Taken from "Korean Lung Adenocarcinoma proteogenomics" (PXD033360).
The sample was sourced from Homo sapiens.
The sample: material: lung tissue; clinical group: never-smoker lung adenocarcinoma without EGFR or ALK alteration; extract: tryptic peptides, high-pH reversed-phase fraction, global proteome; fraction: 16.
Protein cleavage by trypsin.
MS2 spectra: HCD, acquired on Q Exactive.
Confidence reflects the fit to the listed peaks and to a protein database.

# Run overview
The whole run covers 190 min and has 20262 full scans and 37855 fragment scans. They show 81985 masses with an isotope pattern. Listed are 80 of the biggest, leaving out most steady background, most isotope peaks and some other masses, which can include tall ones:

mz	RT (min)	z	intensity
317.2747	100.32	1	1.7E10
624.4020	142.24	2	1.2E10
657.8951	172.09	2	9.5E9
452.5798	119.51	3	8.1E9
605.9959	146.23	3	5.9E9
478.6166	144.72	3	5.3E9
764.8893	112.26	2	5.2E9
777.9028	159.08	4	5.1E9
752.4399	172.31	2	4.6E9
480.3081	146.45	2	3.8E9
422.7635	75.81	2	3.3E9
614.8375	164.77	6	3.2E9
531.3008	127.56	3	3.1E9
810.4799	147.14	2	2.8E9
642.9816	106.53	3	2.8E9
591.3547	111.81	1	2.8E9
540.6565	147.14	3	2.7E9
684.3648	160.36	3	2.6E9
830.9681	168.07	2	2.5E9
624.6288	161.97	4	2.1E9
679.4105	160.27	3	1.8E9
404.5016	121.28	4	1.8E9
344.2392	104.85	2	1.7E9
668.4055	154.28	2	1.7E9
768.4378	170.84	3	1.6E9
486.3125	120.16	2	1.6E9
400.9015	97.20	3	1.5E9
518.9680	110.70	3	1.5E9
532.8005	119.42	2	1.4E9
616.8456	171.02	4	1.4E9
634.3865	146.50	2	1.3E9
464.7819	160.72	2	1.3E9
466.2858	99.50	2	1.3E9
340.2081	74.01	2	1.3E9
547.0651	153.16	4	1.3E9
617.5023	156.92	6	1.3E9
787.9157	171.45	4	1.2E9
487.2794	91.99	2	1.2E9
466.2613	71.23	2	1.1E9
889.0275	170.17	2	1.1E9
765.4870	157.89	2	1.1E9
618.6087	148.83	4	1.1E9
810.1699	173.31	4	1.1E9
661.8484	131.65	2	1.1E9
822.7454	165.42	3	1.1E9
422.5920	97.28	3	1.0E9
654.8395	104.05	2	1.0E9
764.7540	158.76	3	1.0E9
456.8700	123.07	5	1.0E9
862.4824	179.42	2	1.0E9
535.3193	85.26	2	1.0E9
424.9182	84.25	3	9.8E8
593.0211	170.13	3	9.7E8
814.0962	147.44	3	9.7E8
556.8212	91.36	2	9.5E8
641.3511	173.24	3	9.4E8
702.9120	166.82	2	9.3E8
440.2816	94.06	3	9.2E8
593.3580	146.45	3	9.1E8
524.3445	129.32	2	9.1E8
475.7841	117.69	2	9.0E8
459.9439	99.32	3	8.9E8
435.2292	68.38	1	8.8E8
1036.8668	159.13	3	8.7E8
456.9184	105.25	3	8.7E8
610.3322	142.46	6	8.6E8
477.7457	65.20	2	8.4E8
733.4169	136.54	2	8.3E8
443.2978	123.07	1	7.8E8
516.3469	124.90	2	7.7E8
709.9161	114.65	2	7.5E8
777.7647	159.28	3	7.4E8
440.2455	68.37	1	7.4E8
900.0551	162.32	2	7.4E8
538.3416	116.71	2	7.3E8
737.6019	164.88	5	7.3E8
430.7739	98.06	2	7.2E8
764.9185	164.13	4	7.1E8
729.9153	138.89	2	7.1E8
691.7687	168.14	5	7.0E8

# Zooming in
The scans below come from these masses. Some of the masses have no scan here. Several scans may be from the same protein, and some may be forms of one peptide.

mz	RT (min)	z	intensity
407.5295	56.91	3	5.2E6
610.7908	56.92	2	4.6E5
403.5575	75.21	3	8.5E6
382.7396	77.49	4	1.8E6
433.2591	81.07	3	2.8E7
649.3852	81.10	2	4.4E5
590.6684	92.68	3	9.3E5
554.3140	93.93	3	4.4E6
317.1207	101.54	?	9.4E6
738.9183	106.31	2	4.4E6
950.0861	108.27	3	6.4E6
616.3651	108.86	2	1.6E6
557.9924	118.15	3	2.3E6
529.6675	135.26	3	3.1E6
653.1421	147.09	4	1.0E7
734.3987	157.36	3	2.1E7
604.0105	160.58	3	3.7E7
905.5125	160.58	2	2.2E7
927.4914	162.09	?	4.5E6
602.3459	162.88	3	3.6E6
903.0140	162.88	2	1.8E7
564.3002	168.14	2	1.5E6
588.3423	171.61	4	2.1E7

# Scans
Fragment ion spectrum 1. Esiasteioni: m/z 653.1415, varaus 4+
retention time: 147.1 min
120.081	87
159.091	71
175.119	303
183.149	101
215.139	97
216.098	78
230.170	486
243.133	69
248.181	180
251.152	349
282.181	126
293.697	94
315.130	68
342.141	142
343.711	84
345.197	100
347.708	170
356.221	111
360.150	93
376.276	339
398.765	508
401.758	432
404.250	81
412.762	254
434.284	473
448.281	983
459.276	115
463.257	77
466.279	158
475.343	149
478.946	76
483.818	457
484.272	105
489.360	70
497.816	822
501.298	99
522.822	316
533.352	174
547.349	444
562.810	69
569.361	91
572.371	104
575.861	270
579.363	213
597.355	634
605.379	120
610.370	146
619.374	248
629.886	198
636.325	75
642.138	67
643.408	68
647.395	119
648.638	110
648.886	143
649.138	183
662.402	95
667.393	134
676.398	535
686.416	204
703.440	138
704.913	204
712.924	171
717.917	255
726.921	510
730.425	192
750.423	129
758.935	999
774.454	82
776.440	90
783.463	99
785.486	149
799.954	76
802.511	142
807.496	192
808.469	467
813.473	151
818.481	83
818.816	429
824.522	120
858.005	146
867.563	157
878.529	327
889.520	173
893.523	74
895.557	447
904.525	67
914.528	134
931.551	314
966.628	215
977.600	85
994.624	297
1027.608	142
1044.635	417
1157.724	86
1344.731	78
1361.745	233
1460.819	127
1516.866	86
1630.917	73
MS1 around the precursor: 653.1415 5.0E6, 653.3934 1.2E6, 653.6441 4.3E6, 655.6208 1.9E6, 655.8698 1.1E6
Interpretation: [+229.1629]-DRLPLAVVGSNTIIEVNGK[+229.1629]R
Match probability: 0.99
Lower-ranked matches: none in contention
Assigned peaks: y1 = 175.119; y4 = 703.440; y5 = 802.511; y5++ = 401.758; y6 = 931.551; y6++ = 466.279; y7 = 1044.635; y7++ = 522.822; y8 = 1157.724; y8++ = 579.363; y9++ = 629.886; y11++ = 730.425; y12 = 1516.866; y12++ = 758.935; y13++ = 808.469; y14++ = 858.005; y15++ = 893.523; b1 = 345.197; b2 = 501.298; b2++ = 251.152; b4++ = 356.221; b5 = 824.522; b5++ = 412.762; b6 = 895.557; b6++ = 448.281; b7 = 994.624; b7++ = 497.816; b8++ = 547.349; b9++ = 575.861; b10++ = 619.374; b11++ = 676.398; b12++ = 726.921; b13++ = 783.463; b15++ = 904.525; y3-NH3 = 572.371; y4-NH3 = 686.416; y4-NH3++ = 343.711; y5-NH3 = 785.486; y6-NH3 = 914.528; y7-NH3 = 1027.608; y12-NH3++ = 750.423; y13-NH3++ = 799.954; b2-NH3 = 484.272; b3-NH3 = 597.355; b4-NH3++ = 347.708; b5-NH3 = 807.496; b5-NH3++ = 404.250; b6-NH3 = 878.529; b7-NH3 = 977.600; b10-H2O++ = 610.370; b11-H2O++ = 667.393; b12-H2O++ = 717.917; b13-H2O++ = 774.454; a6 = 867.563; a7 = 966.628; parent-H2O++++ = 648.638; parent-NH3++++ = 648.886; int. TI = 215.139; int. NT = 216.098; int. IE = 243.133; int. PLA = 282.181; int. GSNT = 360.150; intact tag = 230.170; parent-NH3++++ iso1 = 649.138

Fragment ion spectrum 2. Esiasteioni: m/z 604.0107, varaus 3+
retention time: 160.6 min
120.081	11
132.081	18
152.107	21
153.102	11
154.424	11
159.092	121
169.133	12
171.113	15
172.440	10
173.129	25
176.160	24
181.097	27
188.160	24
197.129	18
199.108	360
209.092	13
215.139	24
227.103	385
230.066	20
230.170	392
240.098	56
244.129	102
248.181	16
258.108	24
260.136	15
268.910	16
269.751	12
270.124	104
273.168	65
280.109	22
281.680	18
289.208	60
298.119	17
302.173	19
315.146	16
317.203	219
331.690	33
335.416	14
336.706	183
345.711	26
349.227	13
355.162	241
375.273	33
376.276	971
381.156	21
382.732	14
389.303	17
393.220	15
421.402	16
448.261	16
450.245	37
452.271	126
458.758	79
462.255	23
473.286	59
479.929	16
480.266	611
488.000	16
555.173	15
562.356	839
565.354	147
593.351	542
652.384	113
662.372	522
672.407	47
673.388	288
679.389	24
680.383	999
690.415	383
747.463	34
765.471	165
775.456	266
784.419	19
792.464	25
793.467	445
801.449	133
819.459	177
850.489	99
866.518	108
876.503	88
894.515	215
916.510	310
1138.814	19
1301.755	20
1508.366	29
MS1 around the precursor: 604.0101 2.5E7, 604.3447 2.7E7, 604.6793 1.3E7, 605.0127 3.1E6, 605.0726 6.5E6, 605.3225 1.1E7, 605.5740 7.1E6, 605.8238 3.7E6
Interpretation: [+229.1629]-SYLSLTPEQWK[+229.1629]
Match probability: 0.99
Lower-ranked matches: none in contention
Assigned peaks: y1 = 376.276; y2 = 562.356; y2++ = 281.680; y3 = 690.415; y3++ = 345.711; y4 = 819.459; y5 = 916.510; y5++ = 458.758; b1 = 317.203; b2 = 480.266; b3 = 593.351; b4 = 680.383; b5 = 793.467; b6 = 894.515; y2-NH3++ = 273.168; y3-H2O = 672.407; y3-NH3 = 673.388; y4-H2O = 801.449; y5-NH3++ = 450.245; b2-H2O = 462.255; b4-H2O = 662.372; b5-H2O = 775.456; b6-H2O = 876.503; a1 = 289.208; a2 = 452.271; a3 = 565.354; a4 = 652.384; a5 = 765.471; a6 = 866.518; int. TP-CO = 171.113; int. TP-H2O = 181.097; int. LT-H2O = 197.129; int. TP = 199.108; int. PE-H2O = 209.092; int. LT = 215.139; int. PE = 227.103; int. EQ-H2O = 240.098; int. EQ = 258.108; int. SLT = 302.173; int. QW = 315.146; int. PEQ = 355.162; immonium W = 159.092; intact tag = 230.170

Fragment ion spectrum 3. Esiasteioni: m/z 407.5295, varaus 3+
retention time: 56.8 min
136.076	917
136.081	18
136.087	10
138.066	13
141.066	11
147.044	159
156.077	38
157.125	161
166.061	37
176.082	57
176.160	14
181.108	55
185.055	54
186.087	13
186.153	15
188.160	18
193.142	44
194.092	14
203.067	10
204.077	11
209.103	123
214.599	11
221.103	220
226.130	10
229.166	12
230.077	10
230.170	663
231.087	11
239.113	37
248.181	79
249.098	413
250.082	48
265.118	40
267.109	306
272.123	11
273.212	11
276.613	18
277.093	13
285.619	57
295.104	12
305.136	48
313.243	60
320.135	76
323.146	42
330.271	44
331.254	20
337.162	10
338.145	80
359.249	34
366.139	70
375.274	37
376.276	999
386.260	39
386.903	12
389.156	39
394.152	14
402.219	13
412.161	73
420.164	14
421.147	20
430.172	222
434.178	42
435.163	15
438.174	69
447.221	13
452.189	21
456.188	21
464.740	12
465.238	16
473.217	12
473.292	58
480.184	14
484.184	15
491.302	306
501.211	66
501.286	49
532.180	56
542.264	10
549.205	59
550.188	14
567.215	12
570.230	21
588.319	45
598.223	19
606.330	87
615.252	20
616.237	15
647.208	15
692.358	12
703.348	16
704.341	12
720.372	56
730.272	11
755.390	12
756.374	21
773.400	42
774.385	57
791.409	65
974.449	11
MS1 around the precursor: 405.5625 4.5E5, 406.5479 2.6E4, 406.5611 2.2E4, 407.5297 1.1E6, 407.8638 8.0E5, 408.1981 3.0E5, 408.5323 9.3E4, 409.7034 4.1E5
Interpretation: YEHANDDK[+229.1629]
Match probability: 0.99
Lower-ranked matches: none in contention
Assigned peaks: y1 = 376.276; y2 = 491.302; y3 = 606.330; y4 = 720.372; y5 = 791.409; y6++ = 464.740; b3 = 430.172; b4 = 501.211; b5 = 615.252; b6 = 730.272; y1-NH3 = 359.249; y2-H2O = 473.292; y3-H2O = 588.319; y4-NH3 = 703.348; y5-H2O = 773.400; y5-NH3 = 774.385; b3-H2O = 412.161; b5-NH3 = 598.223; a2 = 265.118; a4 = 473.217; int. HA-CO = 181.108; int. AN = 186.087; int. HA = 209.103; int. ND = 230.077; int. EH-CO = 239.113; int. EH-H2O = 249.098; int. EH = 267.109; int. EHA-H2O = 320.135; int. HAN = 323.146; int. EHA = 338.145; int. HAND = 438.174; int. EHAN = 452.189; immonium Y = 136.076; intact tag = 230.170

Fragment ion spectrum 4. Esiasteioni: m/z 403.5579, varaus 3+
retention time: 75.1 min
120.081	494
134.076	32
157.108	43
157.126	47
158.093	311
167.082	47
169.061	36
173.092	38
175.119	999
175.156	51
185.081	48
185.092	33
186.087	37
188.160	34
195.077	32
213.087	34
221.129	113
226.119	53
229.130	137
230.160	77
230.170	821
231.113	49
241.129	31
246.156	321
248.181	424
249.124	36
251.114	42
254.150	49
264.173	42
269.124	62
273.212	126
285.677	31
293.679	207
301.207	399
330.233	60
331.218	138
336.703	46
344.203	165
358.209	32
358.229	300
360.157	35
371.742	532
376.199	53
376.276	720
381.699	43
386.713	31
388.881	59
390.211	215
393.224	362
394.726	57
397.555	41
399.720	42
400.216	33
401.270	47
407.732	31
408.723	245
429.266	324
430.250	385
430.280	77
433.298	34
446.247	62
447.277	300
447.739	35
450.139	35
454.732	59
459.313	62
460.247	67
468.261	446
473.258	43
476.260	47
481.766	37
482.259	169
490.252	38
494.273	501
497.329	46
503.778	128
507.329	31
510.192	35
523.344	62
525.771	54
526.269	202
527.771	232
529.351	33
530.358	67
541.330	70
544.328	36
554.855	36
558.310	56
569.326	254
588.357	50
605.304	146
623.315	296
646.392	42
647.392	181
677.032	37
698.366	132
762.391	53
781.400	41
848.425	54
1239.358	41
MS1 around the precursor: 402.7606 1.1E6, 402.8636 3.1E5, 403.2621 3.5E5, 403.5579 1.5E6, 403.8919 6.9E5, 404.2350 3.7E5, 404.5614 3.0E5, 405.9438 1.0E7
Interpretation: [+229.1629]-AERETFAR
Match probability: 0.99
Lower-ranked matches: none in contention
Assigned peaks: y1 = 175.119; y2 = 246.156; y3 = 393.224; y4 = 494.273; y5 = 623.315; y6++ = 390.211; y7++ = 454.732; b1 = 301.207; b2 = 430.250; b3++ = 293.679; b5++ = 408.723; b6++ = 482.259; y1-H2O = 157.108; y1-NH3 = 158.093; y2-NH3 = 229.130; y3-NH3 = 376.199; y4-H2O = 476.260; y5-H2O = 605.304; y6-NH3 = 762.391; y6-NH3++ = 381.699; b3-NH3 = 569.326; b4-NH3 = 698.366; b5-H2O++ = 399.720; b6-H2O++ = 473.258; a1 = 273.212; parent-H2O+++ = 397.555; int. TF-CO = 221.129; int. TF-H2O = 231.113; int. TF = 249.124; immonium F = 120.081; intact tag = 230.170

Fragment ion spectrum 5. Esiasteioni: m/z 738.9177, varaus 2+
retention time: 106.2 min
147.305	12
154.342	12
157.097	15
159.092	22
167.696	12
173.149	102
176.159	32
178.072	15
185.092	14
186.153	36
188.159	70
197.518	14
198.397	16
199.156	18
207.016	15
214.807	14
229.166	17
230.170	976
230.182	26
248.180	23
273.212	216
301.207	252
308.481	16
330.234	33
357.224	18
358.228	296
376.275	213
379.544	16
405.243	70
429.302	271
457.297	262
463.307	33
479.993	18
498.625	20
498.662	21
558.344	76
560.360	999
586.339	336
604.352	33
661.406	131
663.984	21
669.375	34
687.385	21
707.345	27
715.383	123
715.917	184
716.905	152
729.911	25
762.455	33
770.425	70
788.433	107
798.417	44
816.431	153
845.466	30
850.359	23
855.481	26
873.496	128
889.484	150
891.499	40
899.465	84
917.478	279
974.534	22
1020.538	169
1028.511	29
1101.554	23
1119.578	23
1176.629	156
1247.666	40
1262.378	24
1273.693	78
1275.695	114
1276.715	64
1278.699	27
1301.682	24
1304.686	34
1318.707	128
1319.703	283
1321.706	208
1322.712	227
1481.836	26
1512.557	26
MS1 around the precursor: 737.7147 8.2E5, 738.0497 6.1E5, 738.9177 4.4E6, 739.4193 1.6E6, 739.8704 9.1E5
Interpretation: [+229.1629]-AGVET[+27.9949]TTPSK[+229.1629]
Match probability: 0.55
Lower-ranked matches: [+229.1629]-AGVETT[+27.9949]TPSK[+229.1629] (0.35)
Too few site-determining ions to place the modification firmly.
Assigned peaks for the leading candidate: y1 = 376.275; y2 = 463.307; y3 = 560.360; y4 = 661.406; y5 = 762.455; y6 = 891.499; y7 = 1020.538; y9 = 1176.629; b1 = 301.207; b2 = 358.228; b3 = 457.297; b4 = 586.339; b5 = 715.383; b6 = 816.431; b7 = 917.478; b9 = 1101.554; b6-H2O = 798.417; b7-H2O = 899.465; a1 = 273.212; a2 = 330.234; a3 = 429.302; a4 = 558.344; a5 = 687.385; a6 = 788.433; a7 = 889.484; parent-H2O++ = 729.911; int. GV = 157.097; int. PS = 185.092; intact tag = 230.170

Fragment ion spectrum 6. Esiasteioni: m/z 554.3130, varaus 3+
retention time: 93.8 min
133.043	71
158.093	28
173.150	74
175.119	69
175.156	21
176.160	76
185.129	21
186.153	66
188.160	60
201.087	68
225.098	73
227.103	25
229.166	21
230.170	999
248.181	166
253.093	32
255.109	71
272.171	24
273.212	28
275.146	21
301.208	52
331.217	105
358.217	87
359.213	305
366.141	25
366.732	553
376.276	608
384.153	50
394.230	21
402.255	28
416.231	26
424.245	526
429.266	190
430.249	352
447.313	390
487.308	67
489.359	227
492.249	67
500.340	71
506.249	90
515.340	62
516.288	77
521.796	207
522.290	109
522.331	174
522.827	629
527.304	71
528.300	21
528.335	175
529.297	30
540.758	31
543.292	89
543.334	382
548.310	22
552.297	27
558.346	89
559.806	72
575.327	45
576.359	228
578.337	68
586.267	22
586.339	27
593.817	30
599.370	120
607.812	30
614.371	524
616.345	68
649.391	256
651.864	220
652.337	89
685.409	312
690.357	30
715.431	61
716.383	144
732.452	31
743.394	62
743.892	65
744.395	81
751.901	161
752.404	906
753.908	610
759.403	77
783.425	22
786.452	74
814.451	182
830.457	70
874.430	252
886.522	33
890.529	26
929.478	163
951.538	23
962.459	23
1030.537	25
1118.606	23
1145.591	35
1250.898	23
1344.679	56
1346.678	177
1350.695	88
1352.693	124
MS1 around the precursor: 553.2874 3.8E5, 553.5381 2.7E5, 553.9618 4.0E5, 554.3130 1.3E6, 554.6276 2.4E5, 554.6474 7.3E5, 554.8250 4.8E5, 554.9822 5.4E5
Interpretation: [+229.1629]-EALAAEDREAK[+229.1629]
Match probability: 0.99
Lower-ranked matches: none in contention
Assigned peaks: y1 = 376.276; y2 = 447.313; y3 = 576.359; y4 = 732.452; y4++ = 366.732; y5++ = 424.245; y8 = 1118.606; y8++ = 559.806; y9++ = 616.345; y10++ = 651.864; b1 = 359.213; b2 = 430.249; b3 = 543.334; b4 = 614.371; b5 = 685.409; b6 = 814.451; b7 = 929.478; b8++ = 543.292; b9++ = 607.812; y3-H2O = 558.346; y4-NH3 = 715.431; y4-NH3++ = 358.217; y5-NH3 = 830.457; y7-NH3 = 1030.537; a1 = 331.217; a2 = 402.255; a3 = 515.340; a6 = 786.452; parent-H2O+++ = 548.310; int. AL = 185.129; int. AE = 201.087; intact tag = 230.170

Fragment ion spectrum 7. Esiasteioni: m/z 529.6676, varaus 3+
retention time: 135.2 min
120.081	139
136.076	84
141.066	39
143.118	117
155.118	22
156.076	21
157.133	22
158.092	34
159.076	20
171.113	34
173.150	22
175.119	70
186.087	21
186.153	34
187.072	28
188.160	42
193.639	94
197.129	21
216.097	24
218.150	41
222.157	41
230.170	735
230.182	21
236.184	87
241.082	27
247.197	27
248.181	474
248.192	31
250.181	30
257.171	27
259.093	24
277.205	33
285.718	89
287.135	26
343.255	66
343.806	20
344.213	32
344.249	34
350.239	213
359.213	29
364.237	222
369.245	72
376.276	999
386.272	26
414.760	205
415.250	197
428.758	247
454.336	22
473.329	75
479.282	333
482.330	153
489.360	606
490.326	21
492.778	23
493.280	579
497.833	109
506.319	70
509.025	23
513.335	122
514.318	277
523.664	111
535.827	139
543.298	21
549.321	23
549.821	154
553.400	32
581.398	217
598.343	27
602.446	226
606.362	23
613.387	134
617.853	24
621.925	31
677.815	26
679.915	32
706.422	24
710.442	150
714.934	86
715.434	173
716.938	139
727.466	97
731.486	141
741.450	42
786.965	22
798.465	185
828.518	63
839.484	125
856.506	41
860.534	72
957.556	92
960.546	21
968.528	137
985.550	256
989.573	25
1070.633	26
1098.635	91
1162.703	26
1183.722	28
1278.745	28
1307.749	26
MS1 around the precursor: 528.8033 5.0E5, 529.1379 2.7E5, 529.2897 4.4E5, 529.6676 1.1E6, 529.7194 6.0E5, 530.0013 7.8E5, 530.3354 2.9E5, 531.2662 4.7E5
Interpretation: [+229.1629]-RLVEEELLK[+229.1629]
Match probability: 0.99
Lower-ranked matches: none in contention
Assigned peaks: y1 = 376.276; y2 = 489.360; y3 = 602.446; y4 = 731.486; y5 = 860.534; y6 = 989.573; b1 = 386.272; b1++ = 193.639; b2++ = 250.181; b4 = 727.466; b4++ = 364.237; b5 = 856.506; b5++ = 428.758; b6 = 985.550; b6++ = 493.280; b7 = 1098.635; b7++ = 549.821; b8++ = 606.362; y7-H2O = 1070.633; y8-H2O = 1183.722; b2-NH3 = 482.330; b3-NH3 = 581.398; b4-NH3 = 710.442; b5-NH3 = 839.484; b6-NH3 = 968.528; a5 = 828.518; a6 = 957.556; parent-H2O+++ = 523.664; int. EE-H2O = 241.082; int. EE = 259.093; intact tag = 230.170

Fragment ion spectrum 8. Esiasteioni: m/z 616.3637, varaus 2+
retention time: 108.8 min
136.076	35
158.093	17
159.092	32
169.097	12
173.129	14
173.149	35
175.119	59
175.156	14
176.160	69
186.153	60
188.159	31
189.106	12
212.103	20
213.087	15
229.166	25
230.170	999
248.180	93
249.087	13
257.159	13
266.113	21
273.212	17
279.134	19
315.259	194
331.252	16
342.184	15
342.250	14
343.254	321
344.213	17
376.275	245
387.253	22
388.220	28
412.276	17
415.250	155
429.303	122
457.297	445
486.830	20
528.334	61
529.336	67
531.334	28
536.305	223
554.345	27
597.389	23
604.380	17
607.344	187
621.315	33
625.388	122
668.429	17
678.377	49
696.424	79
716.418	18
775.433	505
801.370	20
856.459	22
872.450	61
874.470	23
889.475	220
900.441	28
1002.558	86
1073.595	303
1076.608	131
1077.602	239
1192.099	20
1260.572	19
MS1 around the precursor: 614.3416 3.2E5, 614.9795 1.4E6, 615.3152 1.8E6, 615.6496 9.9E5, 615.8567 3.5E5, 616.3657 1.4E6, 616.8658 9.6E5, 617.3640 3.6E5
Interpretation: [+229.1629]-LNPAAC[+57.0215]K[+229.1629]
Match probability: 0.99
Lower-ranked matches: none in contention
Assigned peaks: y1 = 376.275; y2 = 536.305; y3 = 607.344; y4 = 678.377; y5 = 775.433; y5++ = 388.220; y6 = 889.475; b1 = 343.254; b2 = 457.297; b3 = 554.345; b4 = 625.388; b5 = 696.424; b6 = 856.459; y6-NH3 = 872.450; a1 = 315.259; a2 = 429.303; a4 = 597.389; a5 = 668.429; int. PA = 169.097; int. NP = 212.103; intact tag = 230.170

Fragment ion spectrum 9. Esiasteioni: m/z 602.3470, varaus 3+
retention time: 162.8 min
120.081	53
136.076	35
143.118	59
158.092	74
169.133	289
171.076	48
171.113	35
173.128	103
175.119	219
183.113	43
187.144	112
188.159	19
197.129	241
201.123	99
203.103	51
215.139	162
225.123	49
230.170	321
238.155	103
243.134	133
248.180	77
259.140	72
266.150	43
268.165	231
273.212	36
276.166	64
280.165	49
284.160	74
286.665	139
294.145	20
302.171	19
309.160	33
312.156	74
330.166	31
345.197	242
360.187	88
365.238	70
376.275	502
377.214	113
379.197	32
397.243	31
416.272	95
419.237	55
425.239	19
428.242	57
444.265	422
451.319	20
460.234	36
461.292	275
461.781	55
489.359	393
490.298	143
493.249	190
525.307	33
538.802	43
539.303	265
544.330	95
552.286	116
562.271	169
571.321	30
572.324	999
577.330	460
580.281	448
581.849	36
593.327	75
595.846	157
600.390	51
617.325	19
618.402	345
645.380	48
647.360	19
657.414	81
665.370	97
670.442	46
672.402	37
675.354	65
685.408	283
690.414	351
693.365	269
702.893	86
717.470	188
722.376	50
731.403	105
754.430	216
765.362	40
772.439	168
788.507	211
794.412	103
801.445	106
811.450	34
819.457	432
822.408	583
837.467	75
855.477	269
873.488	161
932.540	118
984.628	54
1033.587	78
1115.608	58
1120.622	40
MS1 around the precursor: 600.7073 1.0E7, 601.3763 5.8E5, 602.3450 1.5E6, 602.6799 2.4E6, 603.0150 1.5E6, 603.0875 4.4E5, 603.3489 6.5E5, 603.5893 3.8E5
Interpretation: [+229.1629]-DVQLSTIELSITTR
Match probability: 0.99
Lower-ranked matches: none in contention
Assigned peaks: y1 = 175.119; y2 = 276.166; y3 = 377.214; y4 = 490.298; y5 = 577.330; y6 = 690.414; y7 = 819.457; y8 = 932.540; y9 = 1033.587; y10 = 1120.622; b1 = 345.197; b2 = 444.265; b3 = 572.324; b4 = 685.408; b5 = 772.439; b6 = 873.488; b8 = 1115.608; y1-NH3 = 158.092; y2-NH3 = 259.140; y3-NH3 = 360.187; y5-H2O++ = 280.165; y6-H2O = 672.402; y7-H2O = 801.445; b5-H2O = 754.430; b6-H2O = 855.477; a2 = 416.272; a3 = 544.330; a4 = 657.414; int. LST-H2O = 284.160; int. LST = 302.171; int. ELS-H2O = 312.156; int. ELS = 330.166; intact tag = 230.170

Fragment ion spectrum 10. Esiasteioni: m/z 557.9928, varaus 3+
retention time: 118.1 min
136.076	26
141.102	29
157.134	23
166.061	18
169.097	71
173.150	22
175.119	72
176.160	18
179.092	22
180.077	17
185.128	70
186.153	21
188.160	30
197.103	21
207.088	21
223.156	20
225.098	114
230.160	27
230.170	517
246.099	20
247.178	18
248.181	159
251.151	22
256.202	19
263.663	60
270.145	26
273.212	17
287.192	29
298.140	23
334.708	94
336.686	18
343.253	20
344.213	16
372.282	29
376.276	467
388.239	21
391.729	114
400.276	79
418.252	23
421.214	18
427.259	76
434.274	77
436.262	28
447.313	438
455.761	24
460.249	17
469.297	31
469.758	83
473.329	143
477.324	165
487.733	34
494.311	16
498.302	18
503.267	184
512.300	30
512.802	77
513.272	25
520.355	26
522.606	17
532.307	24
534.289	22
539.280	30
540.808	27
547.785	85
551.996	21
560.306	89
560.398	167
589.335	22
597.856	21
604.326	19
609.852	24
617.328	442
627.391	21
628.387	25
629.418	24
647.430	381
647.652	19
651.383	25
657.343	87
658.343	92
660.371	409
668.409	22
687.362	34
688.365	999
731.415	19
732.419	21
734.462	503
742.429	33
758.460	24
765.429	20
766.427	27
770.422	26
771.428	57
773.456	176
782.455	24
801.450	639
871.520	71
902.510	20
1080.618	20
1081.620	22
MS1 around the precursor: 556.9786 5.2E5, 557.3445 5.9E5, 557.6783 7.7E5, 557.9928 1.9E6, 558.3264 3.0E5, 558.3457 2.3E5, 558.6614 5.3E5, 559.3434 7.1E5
Interpretation: [+229.1629]-GLC[+57.0215]GAIHSSIAK[+229.1629]
Match probability: 0.99
Lower-ranked matches: none in contention
Assigned peaks: y1 = 376.276; y2 = 447.313; y3 = 560.398; y4 = 647.430; y5 = 734.462; y6 = 871.520; y6++ = 436.262; b1 = 287.192; b2 = 400.276; b3 = 560.306; b4 = 617.328; b5 = 688.365; b6 = 801.450; b7++ = 469.758; b8++ = 513.272; y4-H2O = 629.418; y6-H2O++ = 427.259; b9-H2O++ = 547.785; b10-H2O++ = 604.326; a2 = 372.282; a3 = 532.307; a4 = 589.335; a5 = 660.371; a6 = 773.456; int. AI-CO = 157.134; int. AI = 185.128; int. HS-CO = 197.103; int. HS-H2O = 207.088; int. IH-CO = 223.156; int. HS = 225.098; int. IH = 251.151; intact tag = 230.170

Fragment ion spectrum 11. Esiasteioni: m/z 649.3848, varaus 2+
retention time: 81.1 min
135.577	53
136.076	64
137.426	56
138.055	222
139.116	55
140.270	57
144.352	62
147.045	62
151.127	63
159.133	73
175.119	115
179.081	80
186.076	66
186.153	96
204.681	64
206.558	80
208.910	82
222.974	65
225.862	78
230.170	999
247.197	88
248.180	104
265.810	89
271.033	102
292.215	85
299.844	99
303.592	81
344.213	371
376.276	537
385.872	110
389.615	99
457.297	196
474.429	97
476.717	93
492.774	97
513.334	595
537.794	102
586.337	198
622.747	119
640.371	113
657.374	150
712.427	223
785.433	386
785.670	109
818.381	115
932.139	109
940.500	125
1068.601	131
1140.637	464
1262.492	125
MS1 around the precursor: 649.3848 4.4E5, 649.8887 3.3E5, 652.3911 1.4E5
Interpretation: [+229.1629]-NLEAQHK[+229.1629]
Match probability: 0.99
Lower-ranked matches: none in contention
Assigned peaks: y1 = 376.276; y2 = 513.334; y4 = 712.427; b1 = 344.213; b2 = 457.297; b3 = 586.337; b4 = 657.374; b5 = 785.433; parent-H2O++ = 640.371; intact tag = 230.170

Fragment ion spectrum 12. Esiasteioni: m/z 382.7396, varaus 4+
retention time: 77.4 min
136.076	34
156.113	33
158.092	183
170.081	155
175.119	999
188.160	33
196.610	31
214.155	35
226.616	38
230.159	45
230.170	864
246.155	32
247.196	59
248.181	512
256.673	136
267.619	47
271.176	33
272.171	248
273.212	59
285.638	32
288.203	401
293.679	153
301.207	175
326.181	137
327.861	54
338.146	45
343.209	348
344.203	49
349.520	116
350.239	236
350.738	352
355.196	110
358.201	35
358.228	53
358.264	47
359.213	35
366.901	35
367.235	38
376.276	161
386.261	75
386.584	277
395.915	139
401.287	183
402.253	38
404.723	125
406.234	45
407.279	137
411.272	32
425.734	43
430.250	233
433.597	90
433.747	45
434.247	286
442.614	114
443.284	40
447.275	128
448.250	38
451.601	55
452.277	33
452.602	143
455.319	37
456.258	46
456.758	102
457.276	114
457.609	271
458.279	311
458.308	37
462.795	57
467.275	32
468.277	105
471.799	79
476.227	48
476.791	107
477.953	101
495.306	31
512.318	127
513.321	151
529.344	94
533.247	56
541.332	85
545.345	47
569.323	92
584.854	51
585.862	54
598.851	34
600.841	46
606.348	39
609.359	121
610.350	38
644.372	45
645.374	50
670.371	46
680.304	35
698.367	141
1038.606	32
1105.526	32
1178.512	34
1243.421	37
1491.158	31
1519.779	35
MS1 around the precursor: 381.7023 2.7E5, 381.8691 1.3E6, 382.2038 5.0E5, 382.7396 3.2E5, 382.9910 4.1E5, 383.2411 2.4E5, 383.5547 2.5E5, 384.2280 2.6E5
Interpretation: [+229.1629]-AERELK[+229.1629]PAR
Match probability: 0.99
Lower-ranked matches: none in contention
Assigned peaks: y1 = 175.119; y2 = 246.155; y3 = 343.209; y4++ = 350.738; y5++ = 407.279; y6++ = 471.799; y7+++ = 366.901; b1 = 301.207; b2 = 430.250; b3++ = 293.679; b4++ = 358.201; b6+++ = 395.915; y1-NH3 = 158.092; y3-NH3 = 326.181; y6-H2O++ = 462.795; y7-NH3++ = 541.332; b3-NH3 = 569.323; b4-NH3 = 698.367; b5-NH3++ = 406.234; b6-NH3++ = 584.854; a1 = 273.212; a2 = 402.253; intact tag = 230.170; y7+++ iso1 = 367.235

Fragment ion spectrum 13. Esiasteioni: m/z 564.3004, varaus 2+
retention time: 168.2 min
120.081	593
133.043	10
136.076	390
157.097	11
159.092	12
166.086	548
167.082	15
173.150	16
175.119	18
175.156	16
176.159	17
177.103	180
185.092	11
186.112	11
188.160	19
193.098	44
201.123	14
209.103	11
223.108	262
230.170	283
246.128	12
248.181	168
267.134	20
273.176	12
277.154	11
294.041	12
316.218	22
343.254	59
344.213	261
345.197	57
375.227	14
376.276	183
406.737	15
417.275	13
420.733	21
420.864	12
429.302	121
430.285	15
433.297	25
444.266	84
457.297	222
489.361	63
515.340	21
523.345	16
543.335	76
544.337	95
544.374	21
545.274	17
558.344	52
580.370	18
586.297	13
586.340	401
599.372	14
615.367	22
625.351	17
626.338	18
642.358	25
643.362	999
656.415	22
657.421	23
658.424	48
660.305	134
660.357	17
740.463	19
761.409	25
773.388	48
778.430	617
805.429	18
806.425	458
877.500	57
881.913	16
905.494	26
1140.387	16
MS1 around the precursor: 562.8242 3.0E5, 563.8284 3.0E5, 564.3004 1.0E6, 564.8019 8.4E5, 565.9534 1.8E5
Interpretation: [+229.1629]-NLEGYVGF
Match probability: 0.99
Lower-ranked matches: none in contention
Assigned peaks: y1 = 166.086; y2 = 223.108; b1 = 344.213; b2 = 457.297; b3 = 586.340; b4 = 643.362; b5 = 806.425; b6 = 905.494; b4-H2O = 625.351; b4-NH3 = 626.338; a1 = 316.218; a2 = 429.302; a3 = 558.344; a4 = 615.367; a5 = 778.430; a6 = 877.500; int. VG = 157.097; immonium F = 120.081; immonium Y = 136.076; intact tag = 230.170

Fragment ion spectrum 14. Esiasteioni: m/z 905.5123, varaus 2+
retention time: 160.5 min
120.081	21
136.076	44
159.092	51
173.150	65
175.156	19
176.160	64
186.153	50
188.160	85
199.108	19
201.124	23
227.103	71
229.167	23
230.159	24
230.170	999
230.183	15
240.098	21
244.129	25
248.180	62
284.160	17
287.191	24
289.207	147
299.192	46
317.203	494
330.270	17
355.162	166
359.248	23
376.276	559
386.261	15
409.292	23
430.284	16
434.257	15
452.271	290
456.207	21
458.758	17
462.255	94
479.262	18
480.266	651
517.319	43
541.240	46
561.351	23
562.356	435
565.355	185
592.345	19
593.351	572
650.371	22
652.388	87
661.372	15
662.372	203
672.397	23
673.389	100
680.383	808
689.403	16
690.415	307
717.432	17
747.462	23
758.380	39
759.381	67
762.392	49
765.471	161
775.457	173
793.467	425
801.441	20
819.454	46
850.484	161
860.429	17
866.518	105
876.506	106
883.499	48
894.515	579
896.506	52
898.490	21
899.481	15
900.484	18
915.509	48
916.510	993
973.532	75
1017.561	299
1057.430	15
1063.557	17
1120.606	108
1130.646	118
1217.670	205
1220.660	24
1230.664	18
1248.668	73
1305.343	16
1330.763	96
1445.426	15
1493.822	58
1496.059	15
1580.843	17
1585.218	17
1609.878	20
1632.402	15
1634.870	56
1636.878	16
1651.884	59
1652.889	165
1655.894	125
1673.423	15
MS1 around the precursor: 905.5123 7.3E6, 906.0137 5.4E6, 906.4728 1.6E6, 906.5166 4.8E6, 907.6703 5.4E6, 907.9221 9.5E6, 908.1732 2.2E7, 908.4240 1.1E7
The same neutral mass as scan 2, in a different charge state and at about the same time. The peaks in common include that scan's b5, b6, y1, y2, y3, y4, y5 and y5++.
Interpretation: [+229.1629]-SYLSLTPEQWK[+229.1629]
Match probability: 0.99
Lower-ranked matches: none in contention
Assigned peaks: y1 = 376.276; y2 = 562.356; y3 = 690.415; y4 = 819.454; y5 = 916.510; y5++ = 458.758; y6 = 1017.561; y7 = 1130.646; y8 = 1217.670; y9 = 1330.763; y10 = 1493.822; b1 = 317.203; b2 = 480.266; b3 = 593.351; b4 = 680.383; b5 = 793.467; b6 = 894.515; b8 = 1120.606; b9 = 1248.668; y1-NH3 = 359.248; y3-NH3 = 673.389; y4-H2O = 801.441; y5-NH3 = 899.481; b2-H2O = 462.255; b4-H2O = 662.372; b5-H2O = 775.457; b6-H2O = 876.506; b9-H2O = 1230.664; a1 = 289.207; a2 = 452.271; a3 = 565.355; a4 = 652.388; a5 = 765.471; a6 = 866.518; parent-H2O++ = 896.506; int. TP = 199.108; int. LS = 201.124; int. PE = 227.103; int. PEQ = 355.162; int. TPEQ = 456.207; int. PEQW = 541.240; immonium Y = 136.076; immonium W = 159.092; intact tag = 230.170

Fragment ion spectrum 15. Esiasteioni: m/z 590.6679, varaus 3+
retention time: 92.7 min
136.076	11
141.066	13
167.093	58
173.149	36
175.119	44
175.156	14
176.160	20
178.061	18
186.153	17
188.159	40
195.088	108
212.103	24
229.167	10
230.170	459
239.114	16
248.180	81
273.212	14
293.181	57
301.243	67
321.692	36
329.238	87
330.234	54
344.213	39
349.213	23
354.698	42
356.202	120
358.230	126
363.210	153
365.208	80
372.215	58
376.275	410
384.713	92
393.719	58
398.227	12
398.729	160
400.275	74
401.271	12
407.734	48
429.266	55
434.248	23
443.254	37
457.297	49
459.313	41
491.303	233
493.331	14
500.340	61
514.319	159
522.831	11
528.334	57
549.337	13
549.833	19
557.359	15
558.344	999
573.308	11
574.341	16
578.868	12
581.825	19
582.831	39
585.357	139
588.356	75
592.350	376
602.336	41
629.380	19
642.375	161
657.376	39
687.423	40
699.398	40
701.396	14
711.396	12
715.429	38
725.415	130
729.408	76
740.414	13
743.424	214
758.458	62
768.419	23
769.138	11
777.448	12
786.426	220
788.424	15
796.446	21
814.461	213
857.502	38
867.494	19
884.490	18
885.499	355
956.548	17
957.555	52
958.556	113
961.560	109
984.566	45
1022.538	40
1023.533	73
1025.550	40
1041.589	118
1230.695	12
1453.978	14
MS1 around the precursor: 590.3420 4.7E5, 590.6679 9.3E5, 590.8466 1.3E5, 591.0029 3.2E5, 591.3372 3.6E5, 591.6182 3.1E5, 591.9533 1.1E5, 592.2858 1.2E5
Interpretation: [+229.1629]-VANAGTAAVGHTDK[+229.1629]
Match probability: 0.99
Lower-ranked matches: none in contention
Assigned peaks: y1 = 376.275; y2 = 491.303; y3 = 592.350; y4 = 729.408; y4++ = 365.208; y5 = 786.426; y5++ = 393.719; y6++ = 443.254; b1 = 329.238; b2 = 400.275; b3 = 514.319; b4 = 585.357; b5 = 642.375; b6 = 743.424; b7 = 814.461; b8 = 885.499; b9 = 984.566; b10 = 1041.589; y3-H2O = 574.341; y4-H2O = 711.396; y4-H2O++ = 356.202; y5-H2O = 768.419; y5-H2O++ = 384.713; y6-H2O++ = 434.248; b6-H2O = 725.415; b7-H2O = 796.446; b8-H2O = 867.494; a1 = 301.243; a4 = 557.359; a6 = 715.429; a8 = 857.502; int. GH-CO = 167.093; int. GH = 195.088; int. HT = 239.114; intact tag = 230.170

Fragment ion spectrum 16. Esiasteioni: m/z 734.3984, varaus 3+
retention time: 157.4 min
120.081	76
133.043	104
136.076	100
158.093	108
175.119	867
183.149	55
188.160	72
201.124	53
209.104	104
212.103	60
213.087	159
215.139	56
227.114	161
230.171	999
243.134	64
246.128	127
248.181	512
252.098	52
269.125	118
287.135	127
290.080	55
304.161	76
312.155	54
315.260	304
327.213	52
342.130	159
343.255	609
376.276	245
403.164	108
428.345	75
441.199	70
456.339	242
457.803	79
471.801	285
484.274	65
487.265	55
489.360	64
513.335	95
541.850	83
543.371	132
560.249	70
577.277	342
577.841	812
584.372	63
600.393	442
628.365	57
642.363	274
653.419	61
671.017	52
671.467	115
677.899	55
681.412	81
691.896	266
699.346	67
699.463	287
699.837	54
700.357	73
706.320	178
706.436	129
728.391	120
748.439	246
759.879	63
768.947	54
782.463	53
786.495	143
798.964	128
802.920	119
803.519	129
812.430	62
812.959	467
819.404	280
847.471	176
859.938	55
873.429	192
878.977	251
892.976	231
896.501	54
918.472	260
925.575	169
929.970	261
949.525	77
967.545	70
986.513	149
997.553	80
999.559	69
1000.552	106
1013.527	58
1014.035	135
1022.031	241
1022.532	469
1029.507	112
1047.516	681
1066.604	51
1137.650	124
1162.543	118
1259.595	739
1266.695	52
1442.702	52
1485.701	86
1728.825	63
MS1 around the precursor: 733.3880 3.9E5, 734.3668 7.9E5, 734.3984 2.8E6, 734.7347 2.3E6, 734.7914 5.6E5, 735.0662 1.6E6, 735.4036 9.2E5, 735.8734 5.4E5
Interpretation: [+229.1629]-LISGVSRPDEVLEC[+57.0215]IER
Match probability: 0.99
Lower-ranked matches: none in contention
Assigned peaks: y1 = 175.119; y2 = 304.161; y4 = 577.277; y5 = 706.320; y6 = 819.404; y7 = 918.472; y8 = 1047.516; y9 = 1162.543; y10 = 1259.595; y15++ = 873.429; y16++ = 929.970; b1 = 343.255; b2 = 456.339; b3 = 543.371; b4 = 600.393; b5 = 699.463; b6 = 786.495; b7++ = 471.801; b9++ = 577.841; b10++ = 642.363; b11++ = 691.896; b12++ = 748.439; b13++ = 812.959; b14++ = 892.976; b15++ = 949.525; b16++ = 1014.035; y1-NH3 = 158.093; y2-NH3 = 287.135; y4-NH3 = 560.249; y8-H2O = 1029.507; y11-H2O++ = 699.346; y11-NH3++ = 699.837; y12-NH3 = 1485.701; y15-NH3 = 1728.825; b7-NH3 = 925.575; b9-NH3 = 1137.650; b10-NH3 = 1266.695; a1 = 315.260; a2 = 428.345; a5 = 671.467; parent-H2O+++ = 728.391; int. IS = 201.124; int. PD = 213.087; int. LE-CO = 215.139; int. LE = 243.134; int. EC[+57.0215] = 290.080; int. PDE = 342.130; int. LEC[+57.0215] = 403.164; int. PDEV = 441.199; immonium C(cam) = 133.043; intact tag = 230.171

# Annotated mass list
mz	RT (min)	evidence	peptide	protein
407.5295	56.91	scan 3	YEHANDDK[+229.1629]	PDXDC1
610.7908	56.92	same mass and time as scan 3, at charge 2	YEHANDDK[+229.1629]	PDXDC1
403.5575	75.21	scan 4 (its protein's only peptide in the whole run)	[+229.1629]-AERETFAR	MRPL52 (rests on one peptide)
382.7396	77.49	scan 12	[+229.1629]-AERELK[+229.1629]PAR	ATP5F1C
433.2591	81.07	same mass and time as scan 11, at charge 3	[+229.1629]-NLEAQHK[+229.1629]	SEPTIN7
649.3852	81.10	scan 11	[+229.1629]-NLEAQHK[+229.1629]	SEPTIN7
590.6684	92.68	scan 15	[+229.1629]-VANAGTAAVGHTDK[+229.1629]	PDXDC1 (or a close relative)
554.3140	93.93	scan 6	[+229.1629]-EALAAEDREAK[+229.1629]	TRIP11
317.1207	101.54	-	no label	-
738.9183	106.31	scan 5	[+229.1629]-AGVET[+27.9949]TTPSK[+229.1629] (site uncertain)	IGLC2 (or a close relative)
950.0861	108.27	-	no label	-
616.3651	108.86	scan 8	[+229.1629]-LNPAAC[+57.0215]K[+229.1629]	AGK
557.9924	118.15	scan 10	[+229.1629]-GLC[+57.0215]GAIHSSIAK[+229.1629]	ATP5F1C
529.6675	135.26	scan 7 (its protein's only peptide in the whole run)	[+229.1629]-RLVEEELLK[+229.1629]	HIRIP3 (rests on one peptide)
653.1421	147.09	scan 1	[+229.1629]-DRLPLAVVGSNTIIEVNGK[+229.1629]R	SEPTIN7
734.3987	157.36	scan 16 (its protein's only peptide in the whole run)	[+229.1629]-LISGVSRPDEVLEC[+57.0215]IER	QTRT2 (rests on one peptide)
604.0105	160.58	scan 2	[+229.1629]-SYLSLTPEQWK[+229.1629]	IGLC2 (or a close relative)
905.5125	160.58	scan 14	[+229.1629]-SYLSLTPEQWK[+229.1629]	IGLC2 (or a close relative)
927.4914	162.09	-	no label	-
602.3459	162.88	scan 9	[+229.1629]-DVQLSTIELSITTR	AGK
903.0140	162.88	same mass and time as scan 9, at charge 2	[+229.1629]-DVQLSTIELSITTR	AGK
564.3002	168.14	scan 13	[+229.1629]-NLEGYVGF	SEPTIN7
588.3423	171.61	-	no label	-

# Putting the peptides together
- Scans 1, 11 and 13: 3 peptides of Septin-7 (SEPTIN7, Q16181). These scans cover residues 26-33, 242-261 and 389-395 of its 437 residues.
- Scans 2, 5 and 14: 2 peptides of Immunoglobulin lambda constant 2 (IGLC2, P0DOY2). These scans cover residues 51-60 and 70-80 of its 106 residues. Each could also come from a close relative.
- Scans 3 and 15: 2 peptides of Pyridoxal-dependent decarboxylase domain-containing protein 1 (PDXDC1, Q6P996). These scans cover residues 239-252 and 525-532 of its 788 residues. 1 of the peptides could also come from a close relative.
- Scans 8 and 9: 2 peptides of Acylglycerol kinase, mitochondrial (AGK, Q53H12). These scans cover residues 67-73 and 305-318 of its 422 residues.
- Scans 10 and 12: 2 peptides of ATP synthase F(1) complex subunit gamma, mitochondrial (ATP5F1C, P36542). These scans cover residues 59-67 and 101-112 of its 298 residues.